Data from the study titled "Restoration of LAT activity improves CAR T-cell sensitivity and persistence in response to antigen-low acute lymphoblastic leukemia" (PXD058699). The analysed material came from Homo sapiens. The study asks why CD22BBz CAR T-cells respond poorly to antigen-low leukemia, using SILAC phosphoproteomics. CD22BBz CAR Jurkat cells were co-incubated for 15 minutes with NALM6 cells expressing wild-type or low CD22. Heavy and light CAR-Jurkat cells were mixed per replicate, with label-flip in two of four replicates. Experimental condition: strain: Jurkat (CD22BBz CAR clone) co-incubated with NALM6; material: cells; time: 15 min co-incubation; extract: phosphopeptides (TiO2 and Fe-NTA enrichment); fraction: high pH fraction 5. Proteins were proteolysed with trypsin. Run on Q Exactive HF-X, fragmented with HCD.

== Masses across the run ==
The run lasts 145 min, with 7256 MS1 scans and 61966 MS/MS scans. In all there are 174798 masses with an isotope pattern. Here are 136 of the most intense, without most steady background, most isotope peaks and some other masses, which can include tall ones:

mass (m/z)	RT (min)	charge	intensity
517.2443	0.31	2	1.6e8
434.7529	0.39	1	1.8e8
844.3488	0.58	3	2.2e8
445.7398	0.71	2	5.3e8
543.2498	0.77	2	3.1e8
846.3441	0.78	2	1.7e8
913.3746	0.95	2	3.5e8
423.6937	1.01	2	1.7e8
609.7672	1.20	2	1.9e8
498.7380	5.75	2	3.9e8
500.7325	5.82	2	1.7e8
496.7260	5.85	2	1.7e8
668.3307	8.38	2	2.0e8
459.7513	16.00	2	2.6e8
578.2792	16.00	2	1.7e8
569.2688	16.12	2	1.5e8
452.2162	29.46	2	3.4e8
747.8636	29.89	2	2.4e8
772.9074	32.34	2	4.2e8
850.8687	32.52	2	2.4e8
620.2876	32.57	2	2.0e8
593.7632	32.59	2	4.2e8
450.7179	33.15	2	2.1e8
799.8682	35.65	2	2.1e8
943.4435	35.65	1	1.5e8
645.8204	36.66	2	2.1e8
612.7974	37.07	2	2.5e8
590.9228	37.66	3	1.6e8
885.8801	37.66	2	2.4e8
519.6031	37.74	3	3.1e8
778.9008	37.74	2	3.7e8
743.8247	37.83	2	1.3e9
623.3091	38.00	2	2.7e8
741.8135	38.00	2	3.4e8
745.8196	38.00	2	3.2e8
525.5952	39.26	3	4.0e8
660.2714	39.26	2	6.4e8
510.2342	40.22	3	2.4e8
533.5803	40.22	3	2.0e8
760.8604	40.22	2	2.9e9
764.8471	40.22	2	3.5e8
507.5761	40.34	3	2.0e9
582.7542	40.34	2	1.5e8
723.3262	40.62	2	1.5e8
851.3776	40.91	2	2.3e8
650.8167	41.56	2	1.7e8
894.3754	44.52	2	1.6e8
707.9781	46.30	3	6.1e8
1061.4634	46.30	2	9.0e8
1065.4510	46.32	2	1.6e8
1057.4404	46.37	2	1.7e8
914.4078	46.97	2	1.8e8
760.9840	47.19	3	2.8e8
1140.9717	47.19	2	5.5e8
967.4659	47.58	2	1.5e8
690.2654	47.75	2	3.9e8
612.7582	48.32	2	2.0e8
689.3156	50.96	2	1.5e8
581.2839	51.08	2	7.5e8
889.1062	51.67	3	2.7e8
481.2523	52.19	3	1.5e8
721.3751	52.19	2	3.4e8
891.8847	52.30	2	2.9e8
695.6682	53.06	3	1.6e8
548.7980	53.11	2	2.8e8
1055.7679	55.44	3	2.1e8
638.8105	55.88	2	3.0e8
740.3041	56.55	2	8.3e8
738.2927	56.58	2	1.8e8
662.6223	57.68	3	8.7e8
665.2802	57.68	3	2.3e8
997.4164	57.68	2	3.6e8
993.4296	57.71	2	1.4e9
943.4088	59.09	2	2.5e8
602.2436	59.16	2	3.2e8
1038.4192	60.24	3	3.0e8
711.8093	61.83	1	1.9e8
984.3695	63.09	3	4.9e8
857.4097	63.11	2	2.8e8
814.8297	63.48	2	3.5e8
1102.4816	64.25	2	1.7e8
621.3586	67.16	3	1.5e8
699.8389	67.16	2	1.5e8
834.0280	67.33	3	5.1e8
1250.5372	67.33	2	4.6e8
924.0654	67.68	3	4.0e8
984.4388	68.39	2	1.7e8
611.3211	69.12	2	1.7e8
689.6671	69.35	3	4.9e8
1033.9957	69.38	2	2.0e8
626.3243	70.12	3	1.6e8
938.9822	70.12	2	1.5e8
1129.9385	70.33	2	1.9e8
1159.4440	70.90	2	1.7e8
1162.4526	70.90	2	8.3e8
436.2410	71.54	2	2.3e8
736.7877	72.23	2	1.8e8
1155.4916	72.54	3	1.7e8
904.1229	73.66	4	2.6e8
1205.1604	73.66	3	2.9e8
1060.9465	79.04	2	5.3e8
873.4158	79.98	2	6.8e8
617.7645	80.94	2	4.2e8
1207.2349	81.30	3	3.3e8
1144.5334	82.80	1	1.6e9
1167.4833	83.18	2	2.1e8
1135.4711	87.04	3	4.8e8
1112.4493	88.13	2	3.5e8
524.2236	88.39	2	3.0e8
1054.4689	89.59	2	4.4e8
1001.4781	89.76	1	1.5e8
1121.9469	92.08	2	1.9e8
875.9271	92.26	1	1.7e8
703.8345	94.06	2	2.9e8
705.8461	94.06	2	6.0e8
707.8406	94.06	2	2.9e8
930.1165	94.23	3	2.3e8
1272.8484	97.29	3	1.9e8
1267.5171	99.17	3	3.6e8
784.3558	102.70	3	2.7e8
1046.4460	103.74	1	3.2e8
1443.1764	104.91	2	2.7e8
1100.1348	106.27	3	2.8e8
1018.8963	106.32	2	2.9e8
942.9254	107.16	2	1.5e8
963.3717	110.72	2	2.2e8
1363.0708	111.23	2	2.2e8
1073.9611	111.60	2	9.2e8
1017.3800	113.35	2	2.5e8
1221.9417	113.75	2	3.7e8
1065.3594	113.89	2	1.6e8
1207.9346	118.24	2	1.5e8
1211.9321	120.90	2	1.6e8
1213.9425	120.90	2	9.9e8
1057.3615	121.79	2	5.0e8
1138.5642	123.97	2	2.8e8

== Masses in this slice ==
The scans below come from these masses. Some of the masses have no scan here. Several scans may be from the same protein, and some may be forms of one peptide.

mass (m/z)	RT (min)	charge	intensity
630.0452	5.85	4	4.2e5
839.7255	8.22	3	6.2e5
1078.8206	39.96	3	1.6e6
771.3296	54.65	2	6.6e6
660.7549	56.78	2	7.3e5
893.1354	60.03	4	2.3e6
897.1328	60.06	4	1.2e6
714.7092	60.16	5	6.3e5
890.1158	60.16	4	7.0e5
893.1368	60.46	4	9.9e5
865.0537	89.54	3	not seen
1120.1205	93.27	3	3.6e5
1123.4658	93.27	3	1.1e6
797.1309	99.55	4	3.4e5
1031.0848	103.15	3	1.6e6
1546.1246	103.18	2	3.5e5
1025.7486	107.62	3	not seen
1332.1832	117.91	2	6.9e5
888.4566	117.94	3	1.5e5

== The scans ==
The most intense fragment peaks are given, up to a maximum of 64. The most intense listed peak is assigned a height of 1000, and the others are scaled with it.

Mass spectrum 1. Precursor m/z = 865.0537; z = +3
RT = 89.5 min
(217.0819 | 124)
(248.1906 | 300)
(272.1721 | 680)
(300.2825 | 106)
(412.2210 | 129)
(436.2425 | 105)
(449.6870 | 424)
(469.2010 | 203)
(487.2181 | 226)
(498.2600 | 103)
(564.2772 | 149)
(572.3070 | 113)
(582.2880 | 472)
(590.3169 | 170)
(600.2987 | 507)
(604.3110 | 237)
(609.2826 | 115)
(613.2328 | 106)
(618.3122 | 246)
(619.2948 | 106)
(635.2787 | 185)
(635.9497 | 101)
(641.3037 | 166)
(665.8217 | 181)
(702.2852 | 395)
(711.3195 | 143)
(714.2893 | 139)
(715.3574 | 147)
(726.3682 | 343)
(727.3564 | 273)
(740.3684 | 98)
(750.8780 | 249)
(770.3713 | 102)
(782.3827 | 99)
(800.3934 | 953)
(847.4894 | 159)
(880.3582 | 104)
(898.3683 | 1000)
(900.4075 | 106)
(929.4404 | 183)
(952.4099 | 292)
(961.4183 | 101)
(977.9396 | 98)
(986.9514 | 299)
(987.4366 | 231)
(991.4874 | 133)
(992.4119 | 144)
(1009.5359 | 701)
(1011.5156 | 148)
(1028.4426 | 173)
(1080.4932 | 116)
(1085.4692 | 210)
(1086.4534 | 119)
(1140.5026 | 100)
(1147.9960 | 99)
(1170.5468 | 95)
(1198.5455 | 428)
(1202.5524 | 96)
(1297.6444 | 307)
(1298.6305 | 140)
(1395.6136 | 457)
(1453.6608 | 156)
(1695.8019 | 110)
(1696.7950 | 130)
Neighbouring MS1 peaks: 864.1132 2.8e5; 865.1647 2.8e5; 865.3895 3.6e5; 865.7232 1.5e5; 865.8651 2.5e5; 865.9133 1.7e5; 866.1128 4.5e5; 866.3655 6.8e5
Likeliest peptide: GLESTEAEMHIPSALEPSTSSS(ph)PR (prob. 75%); GLESTEAEMHIPSALEPSTSS(ph)SPR (prob. 5%); GLESTEAEMHIPSALEPSTS(ph)SSPR (prob. 5%)
Positional isomers that this scan does not fully resolve.
Source protein: SH2B adapter protein 3 (SH2B3, Q9UQQ2)
Interpreted peaks (top candidate): y2 (272.1721), y8^2+ (449.6870), PSALE internal (498.2600), y5 (613.2328), y6 (714.2893), y8-H3PO4 (800.3934), y8-H2O (880.3582), y8 (898.3683), y9-H3PO4 (929.4404), b10 (1085.4692), y10 (1140.5026), a11 (1170.5468), b11 (1198.5455), y13-H3PO4 (1297.6444), y13 (1395.6136), b14 (1453.6608), b16 (1695.8019), b16 M+1 (1696.7950)

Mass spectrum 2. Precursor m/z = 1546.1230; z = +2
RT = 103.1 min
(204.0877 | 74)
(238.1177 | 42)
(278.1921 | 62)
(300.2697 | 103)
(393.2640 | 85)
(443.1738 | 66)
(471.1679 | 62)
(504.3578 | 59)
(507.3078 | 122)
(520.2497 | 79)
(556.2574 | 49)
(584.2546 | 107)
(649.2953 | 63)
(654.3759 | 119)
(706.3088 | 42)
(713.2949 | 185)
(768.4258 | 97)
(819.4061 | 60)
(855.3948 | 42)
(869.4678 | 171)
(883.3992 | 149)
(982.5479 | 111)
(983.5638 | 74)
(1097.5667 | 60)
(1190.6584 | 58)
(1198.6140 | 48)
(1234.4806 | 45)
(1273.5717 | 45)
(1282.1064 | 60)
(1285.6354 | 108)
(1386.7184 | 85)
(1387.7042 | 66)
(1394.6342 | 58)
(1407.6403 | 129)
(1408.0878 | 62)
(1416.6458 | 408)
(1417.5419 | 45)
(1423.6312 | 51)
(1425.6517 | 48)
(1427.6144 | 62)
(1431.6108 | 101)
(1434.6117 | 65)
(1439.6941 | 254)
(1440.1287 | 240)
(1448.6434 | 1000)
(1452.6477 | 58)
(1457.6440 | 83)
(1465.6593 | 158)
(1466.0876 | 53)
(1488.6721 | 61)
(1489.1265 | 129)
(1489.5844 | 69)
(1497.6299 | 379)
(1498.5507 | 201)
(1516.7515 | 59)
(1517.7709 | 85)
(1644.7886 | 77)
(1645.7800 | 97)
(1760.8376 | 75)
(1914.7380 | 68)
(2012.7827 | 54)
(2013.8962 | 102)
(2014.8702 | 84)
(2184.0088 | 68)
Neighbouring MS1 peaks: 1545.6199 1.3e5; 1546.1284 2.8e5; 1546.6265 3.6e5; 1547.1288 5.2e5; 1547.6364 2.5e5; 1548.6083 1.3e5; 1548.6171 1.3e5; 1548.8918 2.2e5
Likeliest peptide: M(ox)ADHLEGLS(ph)S(ph)DDEETSTDITNFNLEK(+4) (prob. 90%)
Source protein: PAX3- and PAX7-binding protein 1 (PAXBP1, Q9Y5B6)
Interpreted peaks: y3 (393.2640), a4 (443.1738), b4 (471.1679), y4 (507.3078), b5-CH4SO (520.2497), a5 (556.2574), b5 (584.2546), b6-CH4SO (649.2953), y5 (654.3759), b6 (713.2949), y6 (768.4258), y7 (869.4678), b8 (883.3992), y8 (982.5479), y9 (1097.5667), y10 (1198.6140), y11 (1285.6354), y12 (1386.7184), y25-H3PO4^2+ (1423.6312), y14 (1644.7886), y14 M+1 (1645.7800)

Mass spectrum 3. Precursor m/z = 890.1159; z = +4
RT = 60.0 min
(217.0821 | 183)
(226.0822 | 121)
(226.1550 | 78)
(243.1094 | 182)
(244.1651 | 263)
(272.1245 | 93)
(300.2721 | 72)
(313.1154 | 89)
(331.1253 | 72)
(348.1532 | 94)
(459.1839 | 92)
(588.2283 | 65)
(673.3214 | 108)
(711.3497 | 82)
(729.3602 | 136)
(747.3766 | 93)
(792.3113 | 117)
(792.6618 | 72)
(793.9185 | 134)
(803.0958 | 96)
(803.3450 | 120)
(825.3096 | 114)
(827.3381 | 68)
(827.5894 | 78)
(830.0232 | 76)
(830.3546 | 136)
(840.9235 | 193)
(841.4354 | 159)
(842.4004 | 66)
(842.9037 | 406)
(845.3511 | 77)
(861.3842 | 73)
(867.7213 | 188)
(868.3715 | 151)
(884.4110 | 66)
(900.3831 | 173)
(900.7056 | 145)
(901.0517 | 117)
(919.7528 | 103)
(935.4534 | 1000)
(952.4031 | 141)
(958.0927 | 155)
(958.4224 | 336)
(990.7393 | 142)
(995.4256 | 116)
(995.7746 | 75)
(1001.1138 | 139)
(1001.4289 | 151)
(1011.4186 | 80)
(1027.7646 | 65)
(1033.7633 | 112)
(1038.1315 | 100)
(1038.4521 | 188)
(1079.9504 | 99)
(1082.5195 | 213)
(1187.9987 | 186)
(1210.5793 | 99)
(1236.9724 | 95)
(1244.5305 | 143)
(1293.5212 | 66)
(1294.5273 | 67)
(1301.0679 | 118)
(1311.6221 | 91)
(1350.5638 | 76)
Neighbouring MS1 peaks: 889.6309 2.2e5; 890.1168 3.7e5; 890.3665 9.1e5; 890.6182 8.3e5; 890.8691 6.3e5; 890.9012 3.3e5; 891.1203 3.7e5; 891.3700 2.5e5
Likeliest peptide: DTNQEDGVIISEHGEDEMDMES(ph)EKEEEKPK (prob. 90%)
Source protein: PAX3- and PAX7-binding protein 1 (PAXBP1, Q9Y5B6)
Interpreted peaks: b2 (217.0821), y2-H2O (226.1550), y2 (244.1651), DGV internal (272.1245), b3-H2O (313.1154), b3 (331.1253), b4 (459.1839), b5 (588.2283), y11-H3PO4^2+ (673.3214), y13^2+ (845.3511), y22^3+ (900.3831), y24^3+ (952.4031), y25^3+ (990.7393), y17-H3PO4^2+ (1011.4186), y26^3+ (1033.7633), y18-H3PO4^2+ (1079.9504), y20-H3PO4^2+ (1187.9987), y20^2+ (1236.9724), y21-H3PO4^2+ (1244.5305), y21^2+ (1293.5212), y22-H3PO4^2+ (1301.0679)

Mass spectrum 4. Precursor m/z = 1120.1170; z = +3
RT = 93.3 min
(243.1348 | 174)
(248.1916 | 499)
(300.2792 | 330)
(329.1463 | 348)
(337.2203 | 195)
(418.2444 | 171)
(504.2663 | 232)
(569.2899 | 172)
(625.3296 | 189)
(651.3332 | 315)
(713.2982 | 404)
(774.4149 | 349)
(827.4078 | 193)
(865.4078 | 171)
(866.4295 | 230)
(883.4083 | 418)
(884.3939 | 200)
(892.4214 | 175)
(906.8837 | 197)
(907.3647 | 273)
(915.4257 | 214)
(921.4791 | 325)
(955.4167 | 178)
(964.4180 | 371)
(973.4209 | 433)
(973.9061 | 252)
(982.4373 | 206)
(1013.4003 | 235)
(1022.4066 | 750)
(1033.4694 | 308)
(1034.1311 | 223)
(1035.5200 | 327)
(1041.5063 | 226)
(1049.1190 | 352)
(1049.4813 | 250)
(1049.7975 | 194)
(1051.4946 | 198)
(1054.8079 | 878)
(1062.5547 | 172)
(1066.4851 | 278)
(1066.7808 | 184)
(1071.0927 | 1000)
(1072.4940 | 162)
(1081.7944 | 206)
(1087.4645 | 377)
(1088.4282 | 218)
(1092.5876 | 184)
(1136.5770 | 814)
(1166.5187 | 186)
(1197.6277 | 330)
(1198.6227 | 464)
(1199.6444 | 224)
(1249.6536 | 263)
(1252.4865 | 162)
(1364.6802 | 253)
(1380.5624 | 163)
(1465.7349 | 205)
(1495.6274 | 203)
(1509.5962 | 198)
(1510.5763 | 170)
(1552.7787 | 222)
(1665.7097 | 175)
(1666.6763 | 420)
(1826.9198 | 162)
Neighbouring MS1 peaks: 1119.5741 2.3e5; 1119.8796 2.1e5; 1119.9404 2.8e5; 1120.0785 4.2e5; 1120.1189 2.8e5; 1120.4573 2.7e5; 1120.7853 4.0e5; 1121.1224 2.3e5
Against scan 2, the neutral mass is about 267.10 Da heavier. The peaks in common include that scan's b6 and b8. Shifted by that mass: that scan's y4 to 774.4149 (y6 here), y5 to 921.4791 (y7 here), y6 to 1035.5200 (y8 here), y7 to 1136.5770 (y9 here), y8 to 1249.6536 (y10 here).
Likeliest peptide: M(ox)ADHLEGLS(ph)S(ph)DDEETSTDITNFNLEKDR (prob. 75%); M(ox)ADHLEGLSS(ph)DDEET(ph)STDITNFNLEKDR (prob. 5%)
Positional isomers that this scan does not fully resolve.
Source protein: PAX3- and PAX7-binding protein 1 (PAXBP1, Q9Y5B6), if the peptide is right
Interpreted peaks (top candidate): y3 (418.2444), y10^2+ (625.3296), b6 (713.2982), y6 (774.4149), y14^2+ (827.4078), b8 (883.4083), y7 (921.4791), y8 (1035.5200), precursor-H3PO4^3+ (1087.4645), y9 (1136.5770), y10 (1249.6536), y11 (1364.6802), y12 (1465.7349), y13 (1552.7787)

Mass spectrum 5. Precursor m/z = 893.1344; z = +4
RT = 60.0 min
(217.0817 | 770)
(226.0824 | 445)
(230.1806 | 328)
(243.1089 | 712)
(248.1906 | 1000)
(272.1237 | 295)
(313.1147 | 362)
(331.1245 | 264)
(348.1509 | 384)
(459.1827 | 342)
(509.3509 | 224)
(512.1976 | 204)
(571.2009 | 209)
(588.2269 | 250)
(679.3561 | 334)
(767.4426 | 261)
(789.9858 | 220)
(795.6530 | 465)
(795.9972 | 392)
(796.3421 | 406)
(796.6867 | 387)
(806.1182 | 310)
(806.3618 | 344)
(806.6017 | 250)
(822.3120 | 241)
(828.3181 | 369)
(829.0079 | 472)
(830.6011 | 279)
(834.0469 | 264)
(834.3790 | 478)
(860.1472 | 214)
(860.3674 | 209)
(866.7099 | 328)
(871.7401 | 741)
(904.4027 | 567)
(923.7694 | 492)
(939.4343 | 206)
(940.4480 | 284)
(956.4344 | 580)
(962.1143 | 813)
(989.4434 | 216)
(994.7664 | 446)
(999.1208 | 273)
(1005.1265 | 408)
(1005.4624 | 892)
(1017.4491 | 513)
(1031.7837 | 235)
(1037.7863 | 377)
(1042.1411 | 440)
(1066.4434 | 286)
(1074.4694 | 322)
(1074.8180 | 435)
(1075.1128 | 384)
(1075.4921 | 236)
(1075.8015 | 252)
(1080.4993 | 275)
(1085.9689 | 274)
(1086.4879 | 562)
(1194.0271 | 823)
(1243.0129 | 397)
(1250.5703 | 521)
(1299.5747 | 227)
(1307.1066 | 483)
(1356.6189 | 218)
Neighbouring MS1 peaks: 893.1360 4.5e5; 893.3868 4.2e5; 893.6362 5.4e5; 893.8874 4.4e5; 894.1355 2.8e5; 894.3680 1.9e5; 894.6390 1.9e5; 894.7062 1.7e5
Against scan 3, the neutral mass is about 12.07 Da heavier. The peaks in common include scan 3's b2, b3, b4 and b5. Moved by the same mass, divided by the ion's charge: scan 3's y20^2+ to 1243.0129, y22^3+ to 904.4027, y24^3+ to 956.4344, y25^3+ to 994.7664, y26^3+ to 1037.7863.
Likeliest peptide: DTNQEDGVIISEHGEDEMDMES(ph)EK(+4)EEEK(+4)PK(+4) (prob. 99%)
Source protein: PAX3- and PAX7-binding protein 1 (PAXBP1, Q9Y5B6)
Interpreted peaks: b2 (217.0817), y2-H2O (230.1806), NQ internal (243.1089), y2 (248.1906), DGV internal (272.1237), b3-H2O (313.1147), b3 (331.1245), b4 (459.1827), y4 (509.3509), b5-NH3 (571.2009), b5 (588.2269), y11-H3PO4^2+ (679.3561), y6 (767.4426), y20^3+ (829.0079), y21^3+ (866.7099), y22^3+ (904.4027), y24^3+ (956.4344), y25^3+ (994.7664), y17-H3PO4^2+ (1017.4491), y26^3+ (1037.7863), y17^2+ (1066.4434), y20-H3PO4^2+ (1194.0271), y20^2+ (1243.0129), y21-H3PO4^2+ (1250.5703), y22-H3PO4^2+ (1307.1066)

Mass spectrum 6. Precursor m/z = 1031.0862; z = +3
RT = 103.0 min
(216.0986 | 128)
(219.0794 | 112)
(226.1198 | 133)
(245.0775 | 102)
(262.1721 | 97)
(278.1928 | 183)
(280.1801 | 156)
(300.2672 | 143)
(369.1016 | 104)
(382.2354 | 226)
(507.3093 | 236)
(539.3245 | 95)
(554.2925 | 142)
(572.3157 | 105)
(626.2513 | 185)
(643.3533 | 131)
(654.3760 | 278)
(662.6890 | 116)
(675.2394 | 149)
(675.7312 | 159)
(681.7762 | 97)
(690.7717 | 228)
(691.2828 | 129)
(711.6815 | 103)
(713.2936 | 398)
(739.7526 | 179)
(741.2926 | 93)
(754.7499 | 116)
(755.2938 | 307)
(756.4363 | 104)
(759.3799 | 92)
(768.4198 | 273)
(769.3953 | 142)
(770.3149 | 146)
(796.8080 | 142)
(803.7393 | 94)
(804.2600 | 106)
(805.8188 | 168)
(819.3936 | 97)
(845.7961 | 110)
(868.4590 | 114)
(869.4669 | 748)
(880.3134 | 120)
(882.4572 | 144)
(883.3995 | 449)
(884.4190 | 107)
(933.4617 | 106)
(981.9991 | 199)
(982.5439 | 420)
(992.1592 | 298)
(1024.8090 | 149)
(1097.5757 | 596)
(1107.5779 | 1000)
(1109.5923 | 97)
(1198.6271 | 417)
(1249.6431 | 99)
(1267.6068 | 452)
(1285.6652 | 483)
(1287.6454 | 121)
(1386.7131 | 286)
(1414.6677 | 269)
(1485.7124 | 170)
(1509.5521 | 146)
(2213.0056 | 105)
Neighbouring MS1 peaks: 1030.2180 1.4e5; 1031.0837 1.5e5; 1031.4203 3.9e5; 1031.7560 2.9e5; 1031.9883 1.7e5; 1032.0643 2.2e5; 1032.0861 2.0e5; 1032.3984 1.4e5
Same neutral mass as scan 2, in a different charge state and at about the same time. Recurring here: that scan's y4, y5, y6, y7, y8, y9, y10 and y12.
Likeliest peptide: M(ox)ADHLEGLS(ph)S(ph)DDEETSTDITNFNLEK(+4) (prob. 99%)
Source protein: PAX3- and PAX7-binding protein 1 (PAXBP1, Q9Y5B6)
Interpreted peaks: TN internal (216.0986), b2 (219.0794), DE internal (245.0775), y2-H2O (262.1721), y2 (280.1801), y4 (507.3093), y5 (654.3760), b12-H3PO4^2+ (675.2394), b6 (713.2936), y6 (768.4198), b7 (770.3149), y7 (869.4669), b8 (883.3995), y8 (982.5439), y9 (1097.5757), y10 (1198.6271), y11 (1285.6652), y12 (1386.7131)

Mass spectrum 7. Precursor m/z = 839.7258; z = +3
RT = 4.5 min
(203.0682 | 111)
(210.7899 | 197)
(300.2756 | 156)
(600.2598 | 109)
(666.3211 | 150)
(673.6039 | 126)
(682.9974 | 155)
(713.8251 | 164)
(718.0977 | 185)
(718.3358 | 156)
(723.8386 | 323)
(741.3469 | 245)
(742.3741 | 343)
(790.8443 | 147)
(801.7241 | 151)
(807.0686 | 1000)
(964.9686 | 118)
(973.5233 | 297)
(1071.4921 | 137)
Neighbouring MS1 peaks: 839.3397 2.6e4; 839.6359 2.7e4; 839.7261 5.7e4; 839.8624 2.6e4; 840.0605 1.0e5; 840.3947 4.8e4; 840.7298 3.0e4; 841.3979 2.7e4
Likeliest peptide: K(+4)DEGEGAAGAGDHK(+4)DPSLGAGEAAS(ph)K(+4) (prob. 40%); K(+4)DEGEGAAGAGDHK(+4)DPS(ph)LGAGEAASK(+4) (prob. 15%)
Positional isomers that this scan does not fully resolve.
Source protein: A-kinase anchor protein 12 (AKAP12, Q02952), if the peptide is right
Interpreted peaks (top candidate): b13^2+ (600.2598), b14^2+ (666.3211), b15^2+ (723.8386), precursor-H3PO4^3+ (807.0686), b21^2+ (964.9686), y11-H3PO4 (973.5233), y11 (1071.4921)

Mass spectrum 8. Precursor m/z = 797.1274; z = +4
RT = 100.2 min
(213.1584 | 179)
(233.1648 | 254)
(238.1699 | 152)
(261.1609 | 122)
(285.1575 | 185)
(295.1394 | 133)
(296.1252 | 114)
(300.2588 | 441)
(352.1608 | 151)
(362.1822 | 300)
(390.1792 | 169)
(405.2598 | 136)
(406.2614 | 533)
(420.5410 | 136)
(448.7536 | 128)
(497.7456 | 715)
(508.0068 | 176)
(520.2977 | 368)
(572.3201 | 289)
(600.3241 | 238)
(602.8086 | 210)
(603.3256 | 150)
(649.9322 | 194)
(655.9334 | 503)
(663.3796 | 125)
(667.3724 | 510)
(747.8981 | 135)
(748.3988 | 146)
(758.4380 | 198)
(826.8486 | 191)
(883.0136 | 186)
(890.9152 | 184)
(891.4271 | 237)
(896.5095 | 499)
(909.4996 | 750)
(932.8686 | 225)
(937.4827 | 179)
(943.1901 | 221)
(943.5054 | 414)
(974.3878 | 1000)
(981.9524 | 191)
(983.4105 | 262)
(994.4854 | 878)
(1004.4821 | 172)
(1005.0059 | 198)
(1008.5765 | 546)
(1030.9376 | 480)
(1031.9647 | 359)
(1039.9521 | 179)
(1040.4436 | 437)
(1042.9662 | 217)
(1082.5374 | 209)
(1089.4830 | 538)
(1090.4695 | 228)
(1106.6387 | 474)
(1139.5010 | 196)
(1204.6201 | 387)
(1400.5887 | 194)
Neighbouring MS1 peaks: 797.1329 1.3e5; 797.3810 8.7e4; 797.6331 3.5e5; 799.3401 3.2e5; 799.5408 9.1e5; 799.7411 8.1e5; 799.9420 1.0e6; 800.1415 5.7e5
Likeliest peptide: DVHGEQETEGR(+6)SS(ph)PGPDTLVVLEFNPASK(+4) (prob. 55%); DVHGEQET(ph)EGR(+6)SSPGPDTLVVLEFNPASK(+4) (prob. 20%); DVHGEQETEGR(+6)S(ph)SPGPDTLVVLEFNPASK(+4) (prob. 15%)
Positional isomers that this scan does not fully resolve.
Source protein: Katanin-interacting protein (KATNIP, O60303)
Interpreted peaks (top candidate): y2 (238.1699), b3 (352.1608), y4 (406.2614), y5 (520.2977), b18^3+ (655.9334), y6 (667.3724), b15^2+ (826.8486), y8 (909.4996), b17^2+ (932.8686), b18-H2O^2+ (974.3878), b18^2+ (983.4105), y9 (1008.5765), b19-H2O^2+ (1030.9376), b19^2+ (1039.9521), b20^2+ (1089.4830), b13-H3PO4 (1400.5887)

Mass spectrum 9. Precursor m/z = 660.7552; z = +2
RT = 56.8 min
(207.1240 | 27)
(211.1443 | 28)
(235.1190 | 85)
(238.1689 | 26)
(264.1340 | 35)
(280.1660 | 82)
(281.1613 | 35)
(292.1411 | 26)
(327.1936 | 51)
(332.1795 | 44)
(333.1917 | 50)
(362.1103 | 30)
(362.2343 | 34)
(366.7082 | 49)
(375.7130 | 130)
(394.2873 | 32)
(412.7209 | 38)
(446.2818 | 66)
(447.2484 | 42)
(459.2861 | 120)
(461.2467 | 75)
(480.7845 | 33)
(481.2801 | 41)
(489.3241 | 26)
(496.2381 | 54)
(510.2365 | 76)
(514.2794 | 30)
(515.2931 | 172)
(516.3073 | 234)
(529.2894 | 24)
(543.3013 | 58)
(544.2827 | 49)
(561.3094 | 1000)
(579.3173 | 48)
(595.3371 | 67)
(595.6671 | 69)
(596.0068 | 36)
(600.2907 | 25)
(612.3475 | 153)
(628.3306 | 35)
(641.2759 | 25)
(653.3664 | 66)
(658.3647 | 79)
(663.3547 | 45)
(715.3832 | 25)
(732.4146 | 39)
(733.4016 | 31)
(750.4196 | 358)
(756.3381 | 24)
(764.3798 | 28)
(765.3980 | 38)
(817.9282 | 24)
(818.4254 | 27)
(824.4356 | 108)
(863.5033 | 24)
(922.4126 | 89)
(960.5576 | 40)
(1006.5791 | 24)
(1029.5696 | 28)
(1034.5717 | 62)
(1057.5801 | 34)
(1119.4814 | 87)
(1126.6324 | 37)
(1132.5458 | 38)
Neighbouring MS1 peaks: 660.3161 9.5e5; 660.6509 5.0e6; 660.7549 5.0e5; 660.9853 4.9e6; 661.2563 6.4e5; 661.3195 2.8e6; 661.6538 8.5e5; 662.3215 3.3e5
Likeliest peptide: not identified

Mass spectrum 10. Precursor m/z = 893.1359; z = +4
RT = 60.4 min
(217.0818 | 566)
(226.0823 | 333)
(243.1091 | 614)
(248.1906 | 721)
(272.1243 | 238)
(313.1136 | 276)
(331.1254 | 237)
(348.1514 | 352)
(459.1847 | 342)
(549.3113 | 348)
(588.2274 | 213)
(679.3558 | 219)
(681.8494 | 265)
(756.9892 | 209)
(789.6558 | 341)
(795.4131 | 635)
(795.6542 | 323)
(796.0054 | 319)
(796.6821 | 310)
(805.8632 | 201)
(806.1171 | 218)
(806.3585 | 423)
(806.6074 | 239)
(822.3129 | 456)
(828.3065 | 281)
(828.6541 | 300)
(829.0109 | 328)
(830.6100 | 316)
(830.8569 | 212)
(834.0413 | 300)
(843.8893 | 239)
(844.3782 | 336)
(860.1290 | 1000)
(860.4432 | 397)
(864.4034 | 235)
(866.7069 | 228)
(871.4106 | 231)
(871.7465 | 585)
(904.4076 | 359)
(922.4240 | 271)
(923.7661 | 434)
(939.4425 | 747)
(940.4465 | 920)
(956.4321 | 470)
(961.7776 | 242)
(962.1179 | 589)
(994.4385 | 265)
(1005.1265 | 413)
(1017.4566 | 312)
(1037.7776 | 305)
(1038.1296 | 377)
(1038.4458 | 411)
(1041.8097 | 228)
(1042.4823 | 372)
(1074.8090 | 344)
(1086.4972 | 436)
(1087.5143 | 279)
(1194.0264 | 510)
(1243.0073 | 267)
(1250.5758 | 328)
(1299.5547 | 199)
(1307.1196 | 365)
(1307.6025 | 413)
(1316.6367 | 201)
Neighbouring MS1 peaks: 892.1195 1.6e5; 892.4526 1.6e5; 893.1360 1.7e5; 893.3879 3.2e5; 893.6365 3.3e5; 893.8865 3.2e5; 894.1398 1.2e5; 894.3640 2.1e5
Same precursor as scan 5 and at about the same time. Shared peaks include that scan's b4, b5, y2, y20^2+, y20^3+, y21^3+, y22^3+ and y24^3+.
Likeliest peptide: DTNQEDGVIISEHGEDEMDMES(ph)EK(+4)EEEK(+4)PK(+4) (prob. 90%)
Source protein: PAX3- and PAX7-binding protein 1 (PAXBP1, Q9Y5B6)
Interpreted peaks: b2 (217.0818), y2 (248.1906), DGV internal (272.1243), b3-H2O (313.1136), b3 (331.1254), b4 (459.1847), y9-H3PO4^2+ (549.3113), b5 (588.2274), y11-H3PO4^2+ (679.3558), y18^3+ (756.9892), y20^3+ (829.0109), y21^3+ (866.7069), y22^3+ (904.4076), y24^3+ (956.4321), y17-H3PO4^2+ (1017.4566), y20-H3PO4^2+ (1194.0264), y20^2+ (1243.0073), y21-H3PO4^2+ (1250.5758), y21^2+ (1299.5547), y22-H3PO4^2+ (1307.1196)

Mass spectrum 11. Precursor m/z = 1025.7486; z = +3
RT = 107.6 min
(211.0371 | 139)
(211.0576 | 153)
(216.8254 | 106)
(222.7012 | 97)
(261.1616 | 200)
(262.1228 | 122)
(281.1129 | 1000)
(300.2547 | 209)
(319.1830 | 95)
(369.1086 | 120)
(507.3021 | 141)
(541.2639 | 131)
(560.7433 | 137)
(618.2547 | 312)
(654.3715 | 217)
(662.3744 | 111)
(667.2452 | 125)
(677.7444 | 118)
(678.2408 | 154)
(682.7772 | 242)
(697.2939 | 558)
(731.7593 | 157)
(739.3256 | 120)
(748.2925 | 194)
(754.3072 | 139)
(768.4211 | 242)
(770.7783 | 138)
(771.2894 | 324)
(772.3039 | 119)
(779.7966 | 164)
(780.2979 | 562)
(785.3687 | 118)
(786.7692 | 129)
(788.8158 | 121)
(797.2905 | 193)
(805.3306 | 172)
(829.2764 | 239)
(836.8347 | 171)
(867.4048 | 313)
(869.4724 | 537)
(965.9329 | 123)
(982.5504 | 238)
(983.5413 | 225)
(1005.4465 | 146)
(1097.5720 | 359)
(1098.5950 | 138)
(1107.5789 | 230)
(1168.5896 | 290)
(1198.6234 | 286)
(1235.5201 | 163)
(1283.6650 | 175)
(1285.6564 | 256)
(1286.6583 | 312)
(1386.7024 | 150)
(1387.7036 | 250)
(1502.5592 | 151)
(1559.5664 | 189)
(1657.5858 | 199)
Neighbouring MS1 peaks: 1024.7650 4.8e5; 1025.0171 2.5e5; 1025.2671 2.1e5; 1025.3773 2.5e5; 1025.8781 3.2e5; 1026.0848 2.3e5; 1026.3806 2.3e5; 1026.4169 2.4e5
Compared with scan 2, this peptide measures about 16.01 Da lighter. The peaks in common include scan 2's y5, y6, y7, y8, y9, y10, y11 and y12. Shifted by that mass: scan 2's b6 to 697.2939, b8 to 867.4048.
Likeliest peptide: MADHLEGLS(ph)S(ph)DDEETSTDITNFNLEK(+4) (prob. 98%)
Source protein: PAX3- and PAX7-binding protein 1 (PAXBP1, Q9Y5B6)
Interpreted peaks: y5-NH3^2+ (319.1830), y4 (507.3021), y5 (654.3715), b12-H3PO4^2+ (667.2452), b6 (697.2939), b13-H3PO4^2+ (731.7593), b7 (754.3072), y6 (768.4211), b8 (867.4048), y7 (869.4724), y8 (982.5504), y9 (1097.5720), y10 (1198.6234), y11 (1285.6564), y11 M+1 (1286.6583), y12 (1386.7024), y12 M+1 (1387.7036)

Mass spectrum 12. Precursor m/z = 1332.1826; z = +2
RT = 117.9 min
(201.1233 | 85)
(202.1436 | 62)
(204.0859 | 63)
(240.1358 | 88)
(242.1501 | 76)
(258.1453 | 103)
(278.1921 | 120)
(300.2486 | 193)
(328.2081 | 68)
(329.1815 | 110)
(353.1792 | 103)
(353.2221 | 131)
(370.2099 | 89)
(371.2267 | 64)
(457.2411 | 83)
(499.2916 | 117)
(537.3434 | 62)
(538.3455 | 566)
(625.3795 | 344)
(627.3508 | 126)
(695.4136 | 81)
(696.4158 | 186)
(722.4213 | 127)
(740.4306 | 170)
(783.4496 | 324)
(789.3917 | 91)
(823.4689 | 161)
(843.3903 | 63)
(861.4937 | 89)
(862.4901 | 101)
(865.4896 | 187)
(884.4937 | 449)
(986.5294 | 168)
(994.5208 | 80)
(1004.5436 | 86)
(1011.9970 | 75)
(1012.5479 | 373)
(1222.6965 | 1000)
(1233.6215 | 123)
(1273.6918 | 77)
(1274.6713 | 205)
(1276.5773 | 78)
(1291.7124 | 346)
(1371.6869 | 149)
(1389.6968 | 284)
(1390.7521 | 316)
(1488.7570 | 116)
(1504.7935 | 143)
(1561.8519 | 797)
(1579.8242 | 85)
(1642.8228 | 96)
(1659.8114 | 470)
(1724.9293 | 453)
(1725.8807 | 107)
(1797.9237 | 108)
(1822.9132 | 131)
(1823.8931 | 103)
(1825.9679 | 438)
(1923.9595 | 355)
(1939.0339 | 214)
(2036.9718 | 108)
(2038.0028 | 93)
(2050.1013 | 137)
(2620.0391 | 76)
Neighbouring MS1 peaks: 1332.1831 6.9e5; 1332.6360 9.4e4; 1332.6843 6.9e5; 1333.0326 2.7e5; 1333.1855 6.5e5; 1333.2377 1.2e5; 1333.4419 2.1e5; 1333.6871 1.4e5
Likeliest peptide: AVSLQQLTYGNVS(ph)PIQTSASPLFR(+6) (prob. 99%)
Source protein: Poly(A) RNA polymerase GLD2 (TENT2, Q6PIY7)
Interpreted peaks: SL internal (201.1233), b3-H2O (240.1358), LQ internal (242.1501), b3 (258.1453), y2 (328.2081), SLQ internal (329.1815), b4-H2O (353.2221), LQQ internal (370.2099), b4 (371.2267), SLQQ internal (457.2411), b5 (499.2916), y4 (538.3455), y5 (625.3795), b6 (627.3508), y6 (696.4158), b7-H2O (722.4213), b7 (740.4306), y7 (783.4496), b8-H2O (823.4689), y8 (884.4937), b9-H2O (986.5294), b9 (1004.5436), y9 (1012.5479), y11 (1222.6965), b12 (1274.6713), y12-H3PO4 (1291.7124), y12-H2O (1371.6869), y12 (1389.6968), y13-H3PO4 (1390.7521), y13 (1488.7570), y14-H3PO4 (1504.7935), y15-H3PO4 (1561.8519), y15-NH3 (1642.8228), y15 (1659.8114), y16-H3PO4 (1724.9293), y16 (1822.9132), y17-H3PO4 (1825.9679), y17 (1923.9595), y18-H3PO4 (1939.0339)

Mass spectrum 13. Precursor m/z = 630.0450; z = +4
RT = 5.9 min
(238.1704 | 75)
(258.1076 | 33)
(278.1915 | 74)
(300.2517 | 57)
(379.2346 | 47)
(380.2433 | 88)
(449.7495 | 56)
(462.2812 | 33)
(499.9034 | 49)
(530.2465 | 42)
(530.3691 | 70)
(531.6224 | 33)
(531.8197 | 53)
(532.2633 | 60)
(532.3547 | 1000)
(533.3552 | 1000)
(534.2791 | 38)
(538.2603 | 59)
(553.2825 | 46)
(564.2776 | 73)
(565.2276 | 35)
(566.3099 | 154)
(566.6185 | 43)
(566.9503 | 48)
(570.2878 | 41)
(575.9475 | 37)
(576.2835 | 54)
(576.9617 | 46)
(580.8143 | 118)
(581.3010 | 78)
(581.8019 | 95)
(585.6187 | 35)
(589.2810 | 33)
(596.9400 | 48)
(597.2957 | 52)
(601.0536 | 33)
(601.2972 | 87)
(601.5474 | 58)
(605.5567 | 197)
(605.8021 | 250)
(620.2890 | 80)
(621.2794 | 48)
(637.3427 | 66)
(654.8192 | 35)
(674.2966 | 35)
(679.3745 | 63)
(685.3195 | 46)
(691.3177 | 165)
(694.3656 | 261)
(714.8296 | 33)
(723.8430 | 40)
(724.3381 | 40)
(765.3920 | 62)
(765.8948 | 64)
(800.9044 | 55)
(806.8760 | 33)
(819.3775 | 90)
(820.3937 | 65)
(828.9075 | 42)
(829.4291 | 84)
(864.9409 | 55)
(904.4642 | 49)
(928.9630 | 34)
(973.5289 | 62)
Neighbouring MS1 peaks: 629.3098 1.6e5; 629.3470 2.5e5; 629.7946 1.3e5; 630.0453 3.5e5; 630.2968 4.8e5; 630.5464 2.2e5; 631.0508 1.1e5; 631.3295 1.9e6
Likeliest peptide: K(+4)DEGEGAAGAGDHK(+4)DPS(ph)LGAGEAASK(+4) (prob. 99%)
Source protein: A-kinase anchor protein 12 (AKAP12, Q02952)
Interpreted peaks: y2 (238.1704), EGA internal (258.1076), y4 (380.2433), y6 (566.3099), precursor-H3PO4^4+ (605.5567), precursor-H3PO4^4+ M+1 (605.8021), b6 (620.2890), y7 (637.3427), b7-NH3 (674.2966), y14-H3PO4^2+ (679.3745), b7 (691.3177), y8 (694.3656), b15-H2O^2+ (714.8296), b15^2+ (723.8430), b15^2+ M+1 (724.3381), y16-H3PO4^2+ (765.3920), y16-H3PO4^2+ M+1 (765.8948), y17-H3PO4^2+ (800.9044), b17-H3PO4^2+ (806.8760), b9 (819.3775), y18-H3PO4^2+ (829.4291), y19-H3PO4^2+ (864.9409), y21-H3PO4^2+ (928.9630), y11-H3PO4 (973.5289)

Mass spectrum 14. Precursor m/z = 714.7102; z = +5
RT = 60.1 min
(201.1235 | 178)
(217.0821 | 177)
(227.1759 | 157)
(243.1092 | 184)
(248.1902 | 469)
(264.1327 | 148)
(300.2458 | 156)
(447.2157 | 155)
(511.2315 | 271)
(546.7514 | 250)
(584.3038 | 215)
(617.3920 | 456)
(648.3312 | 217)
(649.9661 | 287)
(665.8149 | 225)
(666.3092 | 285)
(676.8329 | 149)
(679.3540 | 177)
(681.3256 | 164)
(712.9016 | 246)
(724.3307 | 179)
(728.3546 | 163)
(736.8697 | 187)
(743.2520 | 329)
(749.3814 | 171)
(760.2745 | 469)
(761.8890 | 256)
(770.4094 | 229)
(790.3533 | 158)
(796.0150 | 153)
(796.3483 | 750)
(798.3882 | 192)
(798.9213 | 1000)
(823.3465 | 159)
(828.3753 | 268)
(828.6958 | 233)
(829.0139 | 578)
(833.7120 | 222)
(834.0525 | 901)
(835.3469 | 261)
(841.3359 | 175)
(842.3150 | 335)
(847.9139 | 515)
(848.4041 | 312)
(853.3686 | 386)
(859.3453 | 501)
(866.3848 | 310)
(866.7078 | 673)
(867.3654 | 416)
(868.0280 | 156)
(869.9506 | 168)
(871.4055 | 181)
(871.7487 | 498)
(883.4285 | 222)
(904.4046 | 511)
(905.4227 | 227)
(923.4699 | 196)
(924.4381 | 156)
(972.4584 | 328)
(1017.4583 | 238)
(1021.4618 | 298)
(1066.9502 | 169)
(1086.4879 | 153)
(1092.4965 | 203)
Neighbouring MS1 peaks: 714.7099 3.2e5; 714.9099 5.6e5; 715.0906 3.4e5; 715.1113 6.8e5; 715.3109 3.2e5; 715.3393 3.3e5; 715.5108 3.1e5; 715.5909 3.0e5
Same neutral mass as scan 10, at another charge and at about the same time. The peaks in common include scan 10's b2, y2, y20^3+, y21^3+ and y22^3+.
Likeliest peptide: DTNQEDGVIISEHGEDEMDMES(ph)EK(+4)EEEK(+4)PK(+4) (prob. 90%)
Source protein: PAX3- and PAX7-binding protein 1 (PAXBP1, Q9Y5B6)
Interpreted peaks: b2 (217.0821), y2 (248.1902), y11-H3PO4^2+ (679.3540), y11^2+ (728.3546), y12-H3PO4^2+ (736.8697), b7-NH3 (743.2520), b7 (760.2745), y20^3+ (829.0139), b8-H2O (841.3359), b8-NH3 (842.3150), b8 (859.3453), y21^3+ (866.7078), y22^3+ (904.4046), y15-H3PO4^2+ (924.4381), y17-H3PO4^2+ (1017.4583)

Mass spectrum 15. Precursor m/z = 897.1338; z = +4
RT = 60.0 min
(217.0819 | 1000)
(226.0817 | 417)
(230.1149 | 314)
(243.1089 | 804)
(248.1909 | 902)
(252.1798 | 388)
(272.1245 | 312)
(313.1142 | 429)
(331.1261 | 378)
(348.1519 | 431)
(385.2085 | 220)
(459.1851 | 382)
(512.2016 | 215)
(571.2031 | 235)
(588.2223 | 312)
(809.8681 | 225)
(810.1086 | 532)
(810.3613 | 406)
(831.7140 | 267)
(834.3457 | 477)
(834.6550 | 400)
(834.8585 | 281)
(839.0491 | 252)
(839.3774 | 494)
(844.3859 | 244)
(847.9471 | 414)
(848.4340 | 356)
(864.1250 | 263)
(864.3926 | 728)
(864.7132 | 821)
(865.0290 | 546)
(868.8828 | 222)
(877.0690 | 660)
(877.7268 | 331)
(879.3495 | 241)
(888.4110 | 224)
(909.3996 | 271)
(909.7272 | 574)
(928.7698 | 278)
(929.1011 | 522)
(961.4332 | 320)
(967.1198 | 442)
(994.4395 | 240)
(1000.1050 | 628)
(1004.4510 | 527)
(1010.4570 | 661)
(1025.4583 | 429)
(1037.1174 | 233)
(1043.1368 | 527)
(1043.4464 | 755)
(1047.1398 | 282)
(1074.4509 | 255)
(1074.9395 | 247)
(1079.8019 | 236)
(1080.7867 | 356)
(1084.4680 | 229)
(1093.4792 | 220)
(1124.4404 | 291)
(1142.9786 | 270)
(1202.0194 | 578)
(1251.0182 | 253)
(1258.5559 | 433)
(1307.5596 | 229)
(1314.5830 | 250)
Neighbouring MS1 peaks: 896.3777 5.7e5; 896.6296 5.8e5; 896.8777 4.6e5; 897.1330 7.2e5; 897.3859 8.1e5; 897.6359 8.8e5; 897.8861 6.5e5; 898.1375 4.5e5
Likeliest peptide: DTNQEDGVIISEHGEDEMDM(ox)ES(ph)EK(+4)EEEK(+4)PK(+4) (prob. 50%); DTNQEDGVIISEHGEDEM(ox)DMES(ph)EK(+4)EEEK(+4)PK(+4) (prob. 40%)
Positional isomers that this scan does not fully resolve.
Source protein: PAX3- and PAX7-binding protein 1 (PAXBP1, Q9Y5B6)
Interpreted peaks (top candidate): b2 (217.0819), y2 (248.1909), DGV internal (272.1245), b3-H2O (313.1142), b3 (331.1261), DGVI internal (385.2085), b4 (459.1851), b5-NH3 (571.2031), b5 (588.2223), y20^3+ (834.3457), y22^3+ (909.7272), y25^3+ (1000.1050), y17-H3PO4^2+ (1025.4583), y26^3+ (1043.1368), y17^2+ (1074.4509), y18^2+ (1142.9786), y20-H3PO4^2+ (1202.0194), y20^2+ (1251.0182), y21-H3PO4^2+ (1258.5559), y21^2+ (1307.5596)

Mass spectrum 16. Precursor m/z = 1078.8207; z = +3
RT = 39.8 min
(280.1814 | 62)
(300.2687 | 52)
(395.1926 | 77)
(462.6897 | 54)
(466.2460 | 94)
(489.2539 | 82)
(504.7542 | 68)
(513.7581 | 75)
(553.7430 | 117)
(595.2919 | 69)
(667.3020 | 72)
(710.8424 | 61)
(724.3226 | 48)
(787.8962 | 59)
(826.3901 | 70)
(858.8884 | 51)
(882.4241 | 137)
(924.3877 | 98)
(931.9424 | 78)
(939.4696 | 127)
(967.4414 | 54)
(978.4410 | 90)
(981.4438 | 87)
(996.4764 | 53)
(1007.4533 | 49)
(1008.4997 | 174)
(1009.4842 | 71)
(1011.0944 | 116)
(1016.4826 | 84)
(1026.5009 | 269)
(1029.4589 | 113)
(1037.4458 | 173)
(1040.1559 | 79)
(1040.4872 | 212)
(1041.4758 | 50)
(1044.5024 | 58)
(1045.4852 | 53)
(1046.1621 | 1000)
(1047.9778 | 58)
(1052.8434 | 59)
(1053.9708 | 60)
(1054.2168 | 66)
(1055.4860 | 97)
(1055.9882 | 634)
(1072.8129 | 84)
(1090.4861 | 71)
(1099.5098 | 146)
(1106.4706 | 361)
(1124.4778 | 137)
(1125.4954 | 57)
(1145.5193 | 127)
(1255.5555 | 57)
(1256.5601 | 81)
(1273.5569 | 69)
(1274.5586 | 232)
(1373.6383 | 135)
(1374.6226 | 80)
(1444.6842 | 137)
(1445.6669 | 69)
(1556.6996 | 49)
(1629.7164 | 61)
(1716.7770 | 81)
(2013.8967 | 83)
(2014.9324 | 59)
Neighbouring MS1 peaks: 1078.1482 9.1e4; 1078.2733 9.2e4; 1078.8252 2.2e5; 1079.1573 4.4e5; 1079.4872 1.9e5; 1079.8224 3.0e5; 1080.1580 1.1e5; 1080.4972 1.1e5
Likeliest peptide: R(+6)EQS(ph)HAEISPPAESGQAVEEC(cam)K(+4)EEGEEK(+4) (prob. 99%)
Source protein: A-kinase anchor protein 12 (AKAP12, Q02952)
Interpreted peaks: y2 (280.1814), PPAE internal (395.1926), b7^2+ (462.6897), y4 (466.2460), b4-H3PO4 (489.2539), b9-H3PO4^2+ (513.7581), b9-H2O^2+ (553.7430), y5 (595.2919), b13-H3PO4^2+ (710.8424), y6 (724.3226), b7-H3PO4 (826.3901), y15^2+ (858.8884), b17-H3PO4^2+ (882.4241), b18-H3PO4^2+ (931.9424), b8-H3PO4 (939.4696), b19-H3PO4^2+ (996.4764), y18^2+ (1007.4533), y8 (1016.4826), b9-H3PO4 (1026.5009), b8 (1037.4458), b19^2+ (1045.4852), precursor-H3PO4^3+ (1046.1621), y19^2+ (1055.9882), precursor-H2O^3+ (1072.8129), y20-H2O^2+ (1090.4861), y20^2+ (1099.5098), b9-H2O (1106.4706), b9 (1124.4778), y9 (1145.5193), y10-H2O (1256.5601), y10 (1274.5586), y11 (1373.6383), y12 (1444.6842), y15 (1716.7770), y18 (2013.8967)

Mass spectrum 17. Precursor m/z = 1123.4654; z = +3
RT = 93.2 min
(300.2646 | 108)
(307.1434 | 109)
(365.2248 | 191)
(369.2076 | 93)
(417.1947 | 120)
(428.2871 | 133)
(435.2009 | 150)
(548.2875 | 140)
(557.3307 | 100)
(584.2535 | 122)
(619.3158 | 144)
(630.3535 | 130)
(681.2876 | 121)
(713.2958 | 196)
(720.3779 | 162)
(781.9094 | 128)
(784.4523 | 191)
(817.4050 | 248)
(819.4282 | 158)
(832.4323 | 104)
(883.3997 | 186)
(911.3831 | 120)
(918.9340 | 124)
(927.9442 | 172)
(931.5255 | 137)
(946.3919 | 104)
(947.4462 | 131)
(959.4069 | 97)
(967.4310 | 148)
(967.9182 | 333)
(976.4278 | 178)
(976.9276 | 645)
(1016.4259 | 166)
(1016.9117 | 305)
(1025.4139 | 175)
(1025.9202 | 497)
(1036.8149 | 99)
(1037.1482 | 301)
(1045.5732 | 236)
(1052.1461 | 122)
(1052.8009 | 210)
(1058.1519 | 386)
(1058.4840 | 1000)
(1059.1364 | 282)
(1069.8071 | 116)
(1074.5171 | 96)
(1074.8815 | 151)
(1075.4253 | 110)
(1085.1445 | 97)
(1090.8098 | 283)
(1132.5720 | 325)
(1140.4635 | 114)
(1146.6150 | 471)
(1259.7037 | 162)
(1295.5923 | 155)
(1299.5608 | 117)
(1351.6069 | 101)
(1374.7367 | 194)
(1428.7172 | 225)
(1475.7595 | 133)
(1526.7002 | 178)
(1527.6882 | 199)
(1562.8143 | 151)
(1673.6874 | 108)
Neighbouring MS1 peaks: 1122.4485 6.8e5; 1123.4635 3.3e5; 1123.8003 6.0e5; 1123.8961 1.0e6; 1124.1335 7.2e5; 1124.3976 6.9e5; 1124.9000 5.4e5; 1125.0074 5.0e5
Compared with scan 6, this peptide measures about 277.14 Da heavier. Shared peaks include that scan's b6 and b8. Moved by the same mass: scan 6's y2 to 557.3307 (y4 here), y4 to 784.4523 (y6 here), y5 to 931.5255 (y7 here), y6 to 1045.5732 (y8 here), y7 to 1146.6150 (y9 here).
Likeliest peptide: M(ox)ADHLEGLS(ph)S(ph)DDEETSTDITNFNLEK(+4)DR(+6) (prob. 95%)
Source protein: PAX3- and PAX7-binding protein 1 (PAXBP1, Q9Y5B6)
Interpreted peaks: y3 (428.2871), y4 (557.3307), b5 (584.2535), y10^2+ (630.3535), b6 (713.2958), y13^2+ (781.9094), y6 (784.4523), y14^2+ (832.4323), b8 (883.3997), y7 (931.5255), y8 (1045.5732), precursor-H3PO4^3+ (1090.8098), y9 (1146.6150), y10 (1259.7037), y11 (1374.7367), y12 (1475.7595), y13 (1562.8143)

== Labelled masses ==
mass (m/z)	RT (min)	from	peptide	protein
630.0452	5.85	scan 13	K(+4)DEGEGAAGAGDHK(+4)DPS(ph)LGAGEAASK(+4)	AKAP12
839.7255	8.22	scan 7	K(+4)DEGEGAAGAGDHK(+4)DPSLGAGEAAS(ph)K(+4) (only a guess)	AKAP12, if the peptide is right
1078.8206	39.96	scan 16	R(+6)EQS(ph)HAEISPPAESGQAVEEC(cam)K(+4)EEGEEK(+4)	AKAP12
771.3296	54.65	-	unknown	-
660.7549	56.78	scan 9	unknown	-
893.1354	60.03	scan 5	DTNQEDGVIISEHGEDEMDMES(ph)EK(+4)EEEK(+4)PK(+4)	PAXBP1
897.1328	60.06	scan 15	DTNQEDGVIISEHGEDEMDM(ox)ES(ph)EK(+4)EEEK(+4)PK(+4) (site uncertain)	PAXBP1
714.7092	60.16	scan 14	DTNQEDGVIISEHGEDEMDMES(ph)EK(+4)EEEK(+4)PK(+4)	PAXBP1
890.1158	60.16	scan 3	DTNQEDGVIISEHGEDEMDMES(ph)EKEEEKPK	PAXBP1
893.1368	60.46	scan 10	DTNQEDGVIISEHGEDEMDMES(ph)EK(+4)EEEK(+4)PK(+4)	PAXBP1
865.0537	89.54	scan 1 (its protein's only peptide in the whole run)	GLESTEAEMHIPSALEPSTSSS(ph)PR (site uncertain)	SH2B3 (rests on one peptide)
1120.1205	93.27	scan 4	M(ox)ADHLEGLS(ph)S(ph)DDEETSTDITNFNLEKDR (uncertain)	PAXBP1, if the peptide is right
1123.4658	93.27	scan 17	M(ox)ADHLEGLS(ph)S(ph)DDEETSTDITNFNLEK(+4)DR(+6)	PAXBP1
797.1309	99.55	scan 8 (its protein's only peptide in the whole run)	DVHGEQETEGR(+6)SS(ph)PGPDTLVVLEFNPASK(+4) (site uncertain)	KATNIP (rests on one peptide)
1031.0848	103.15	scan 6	M(ox)ADHLEGLS(ph)S(ph)DDEETSTDITNFNLEK(+4)	PAXBP1
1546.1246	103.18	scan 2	M(ox)ADHLEGLS(ph)S(ph)DDEETSTDITNFNLEK(+4)	PAXBP1
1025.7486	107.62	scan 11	MADHLEGLS(ph)S(ph)DDEETSTDITNFNLEK(+4)	PAXBP1
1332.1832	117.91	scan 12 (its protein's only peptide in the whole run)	AVSLQQLTYGNVS(ph)PIQTSASPLFR(+6)	TENT2 (rests on one peptide)
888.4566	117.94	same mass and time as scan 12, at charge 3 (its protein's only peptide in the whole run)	AVSLQQLTYGNVS(ph)PIQTSASPLFR(+6)	TENT2 (rests on one peptide)

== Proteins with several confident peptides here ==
- Scans 2, 3, 5, 6, 10, 11, 14, 15 and 17: 3 peptides of PAX3- and PAX7-binding protein 1 (PAXBP1, Q9Y5B6). These scans cover residues 170-199 and 549-576 of its 917 residues. Scan 4 may belong here too.
- Scans 13 and 16: 2 peptides of A-kinase anchor protein 12 (AKAP12, Q02952). These scans cover residues 203-228 and 245-272 of its 1782 residues. Scan 7 may belong here too.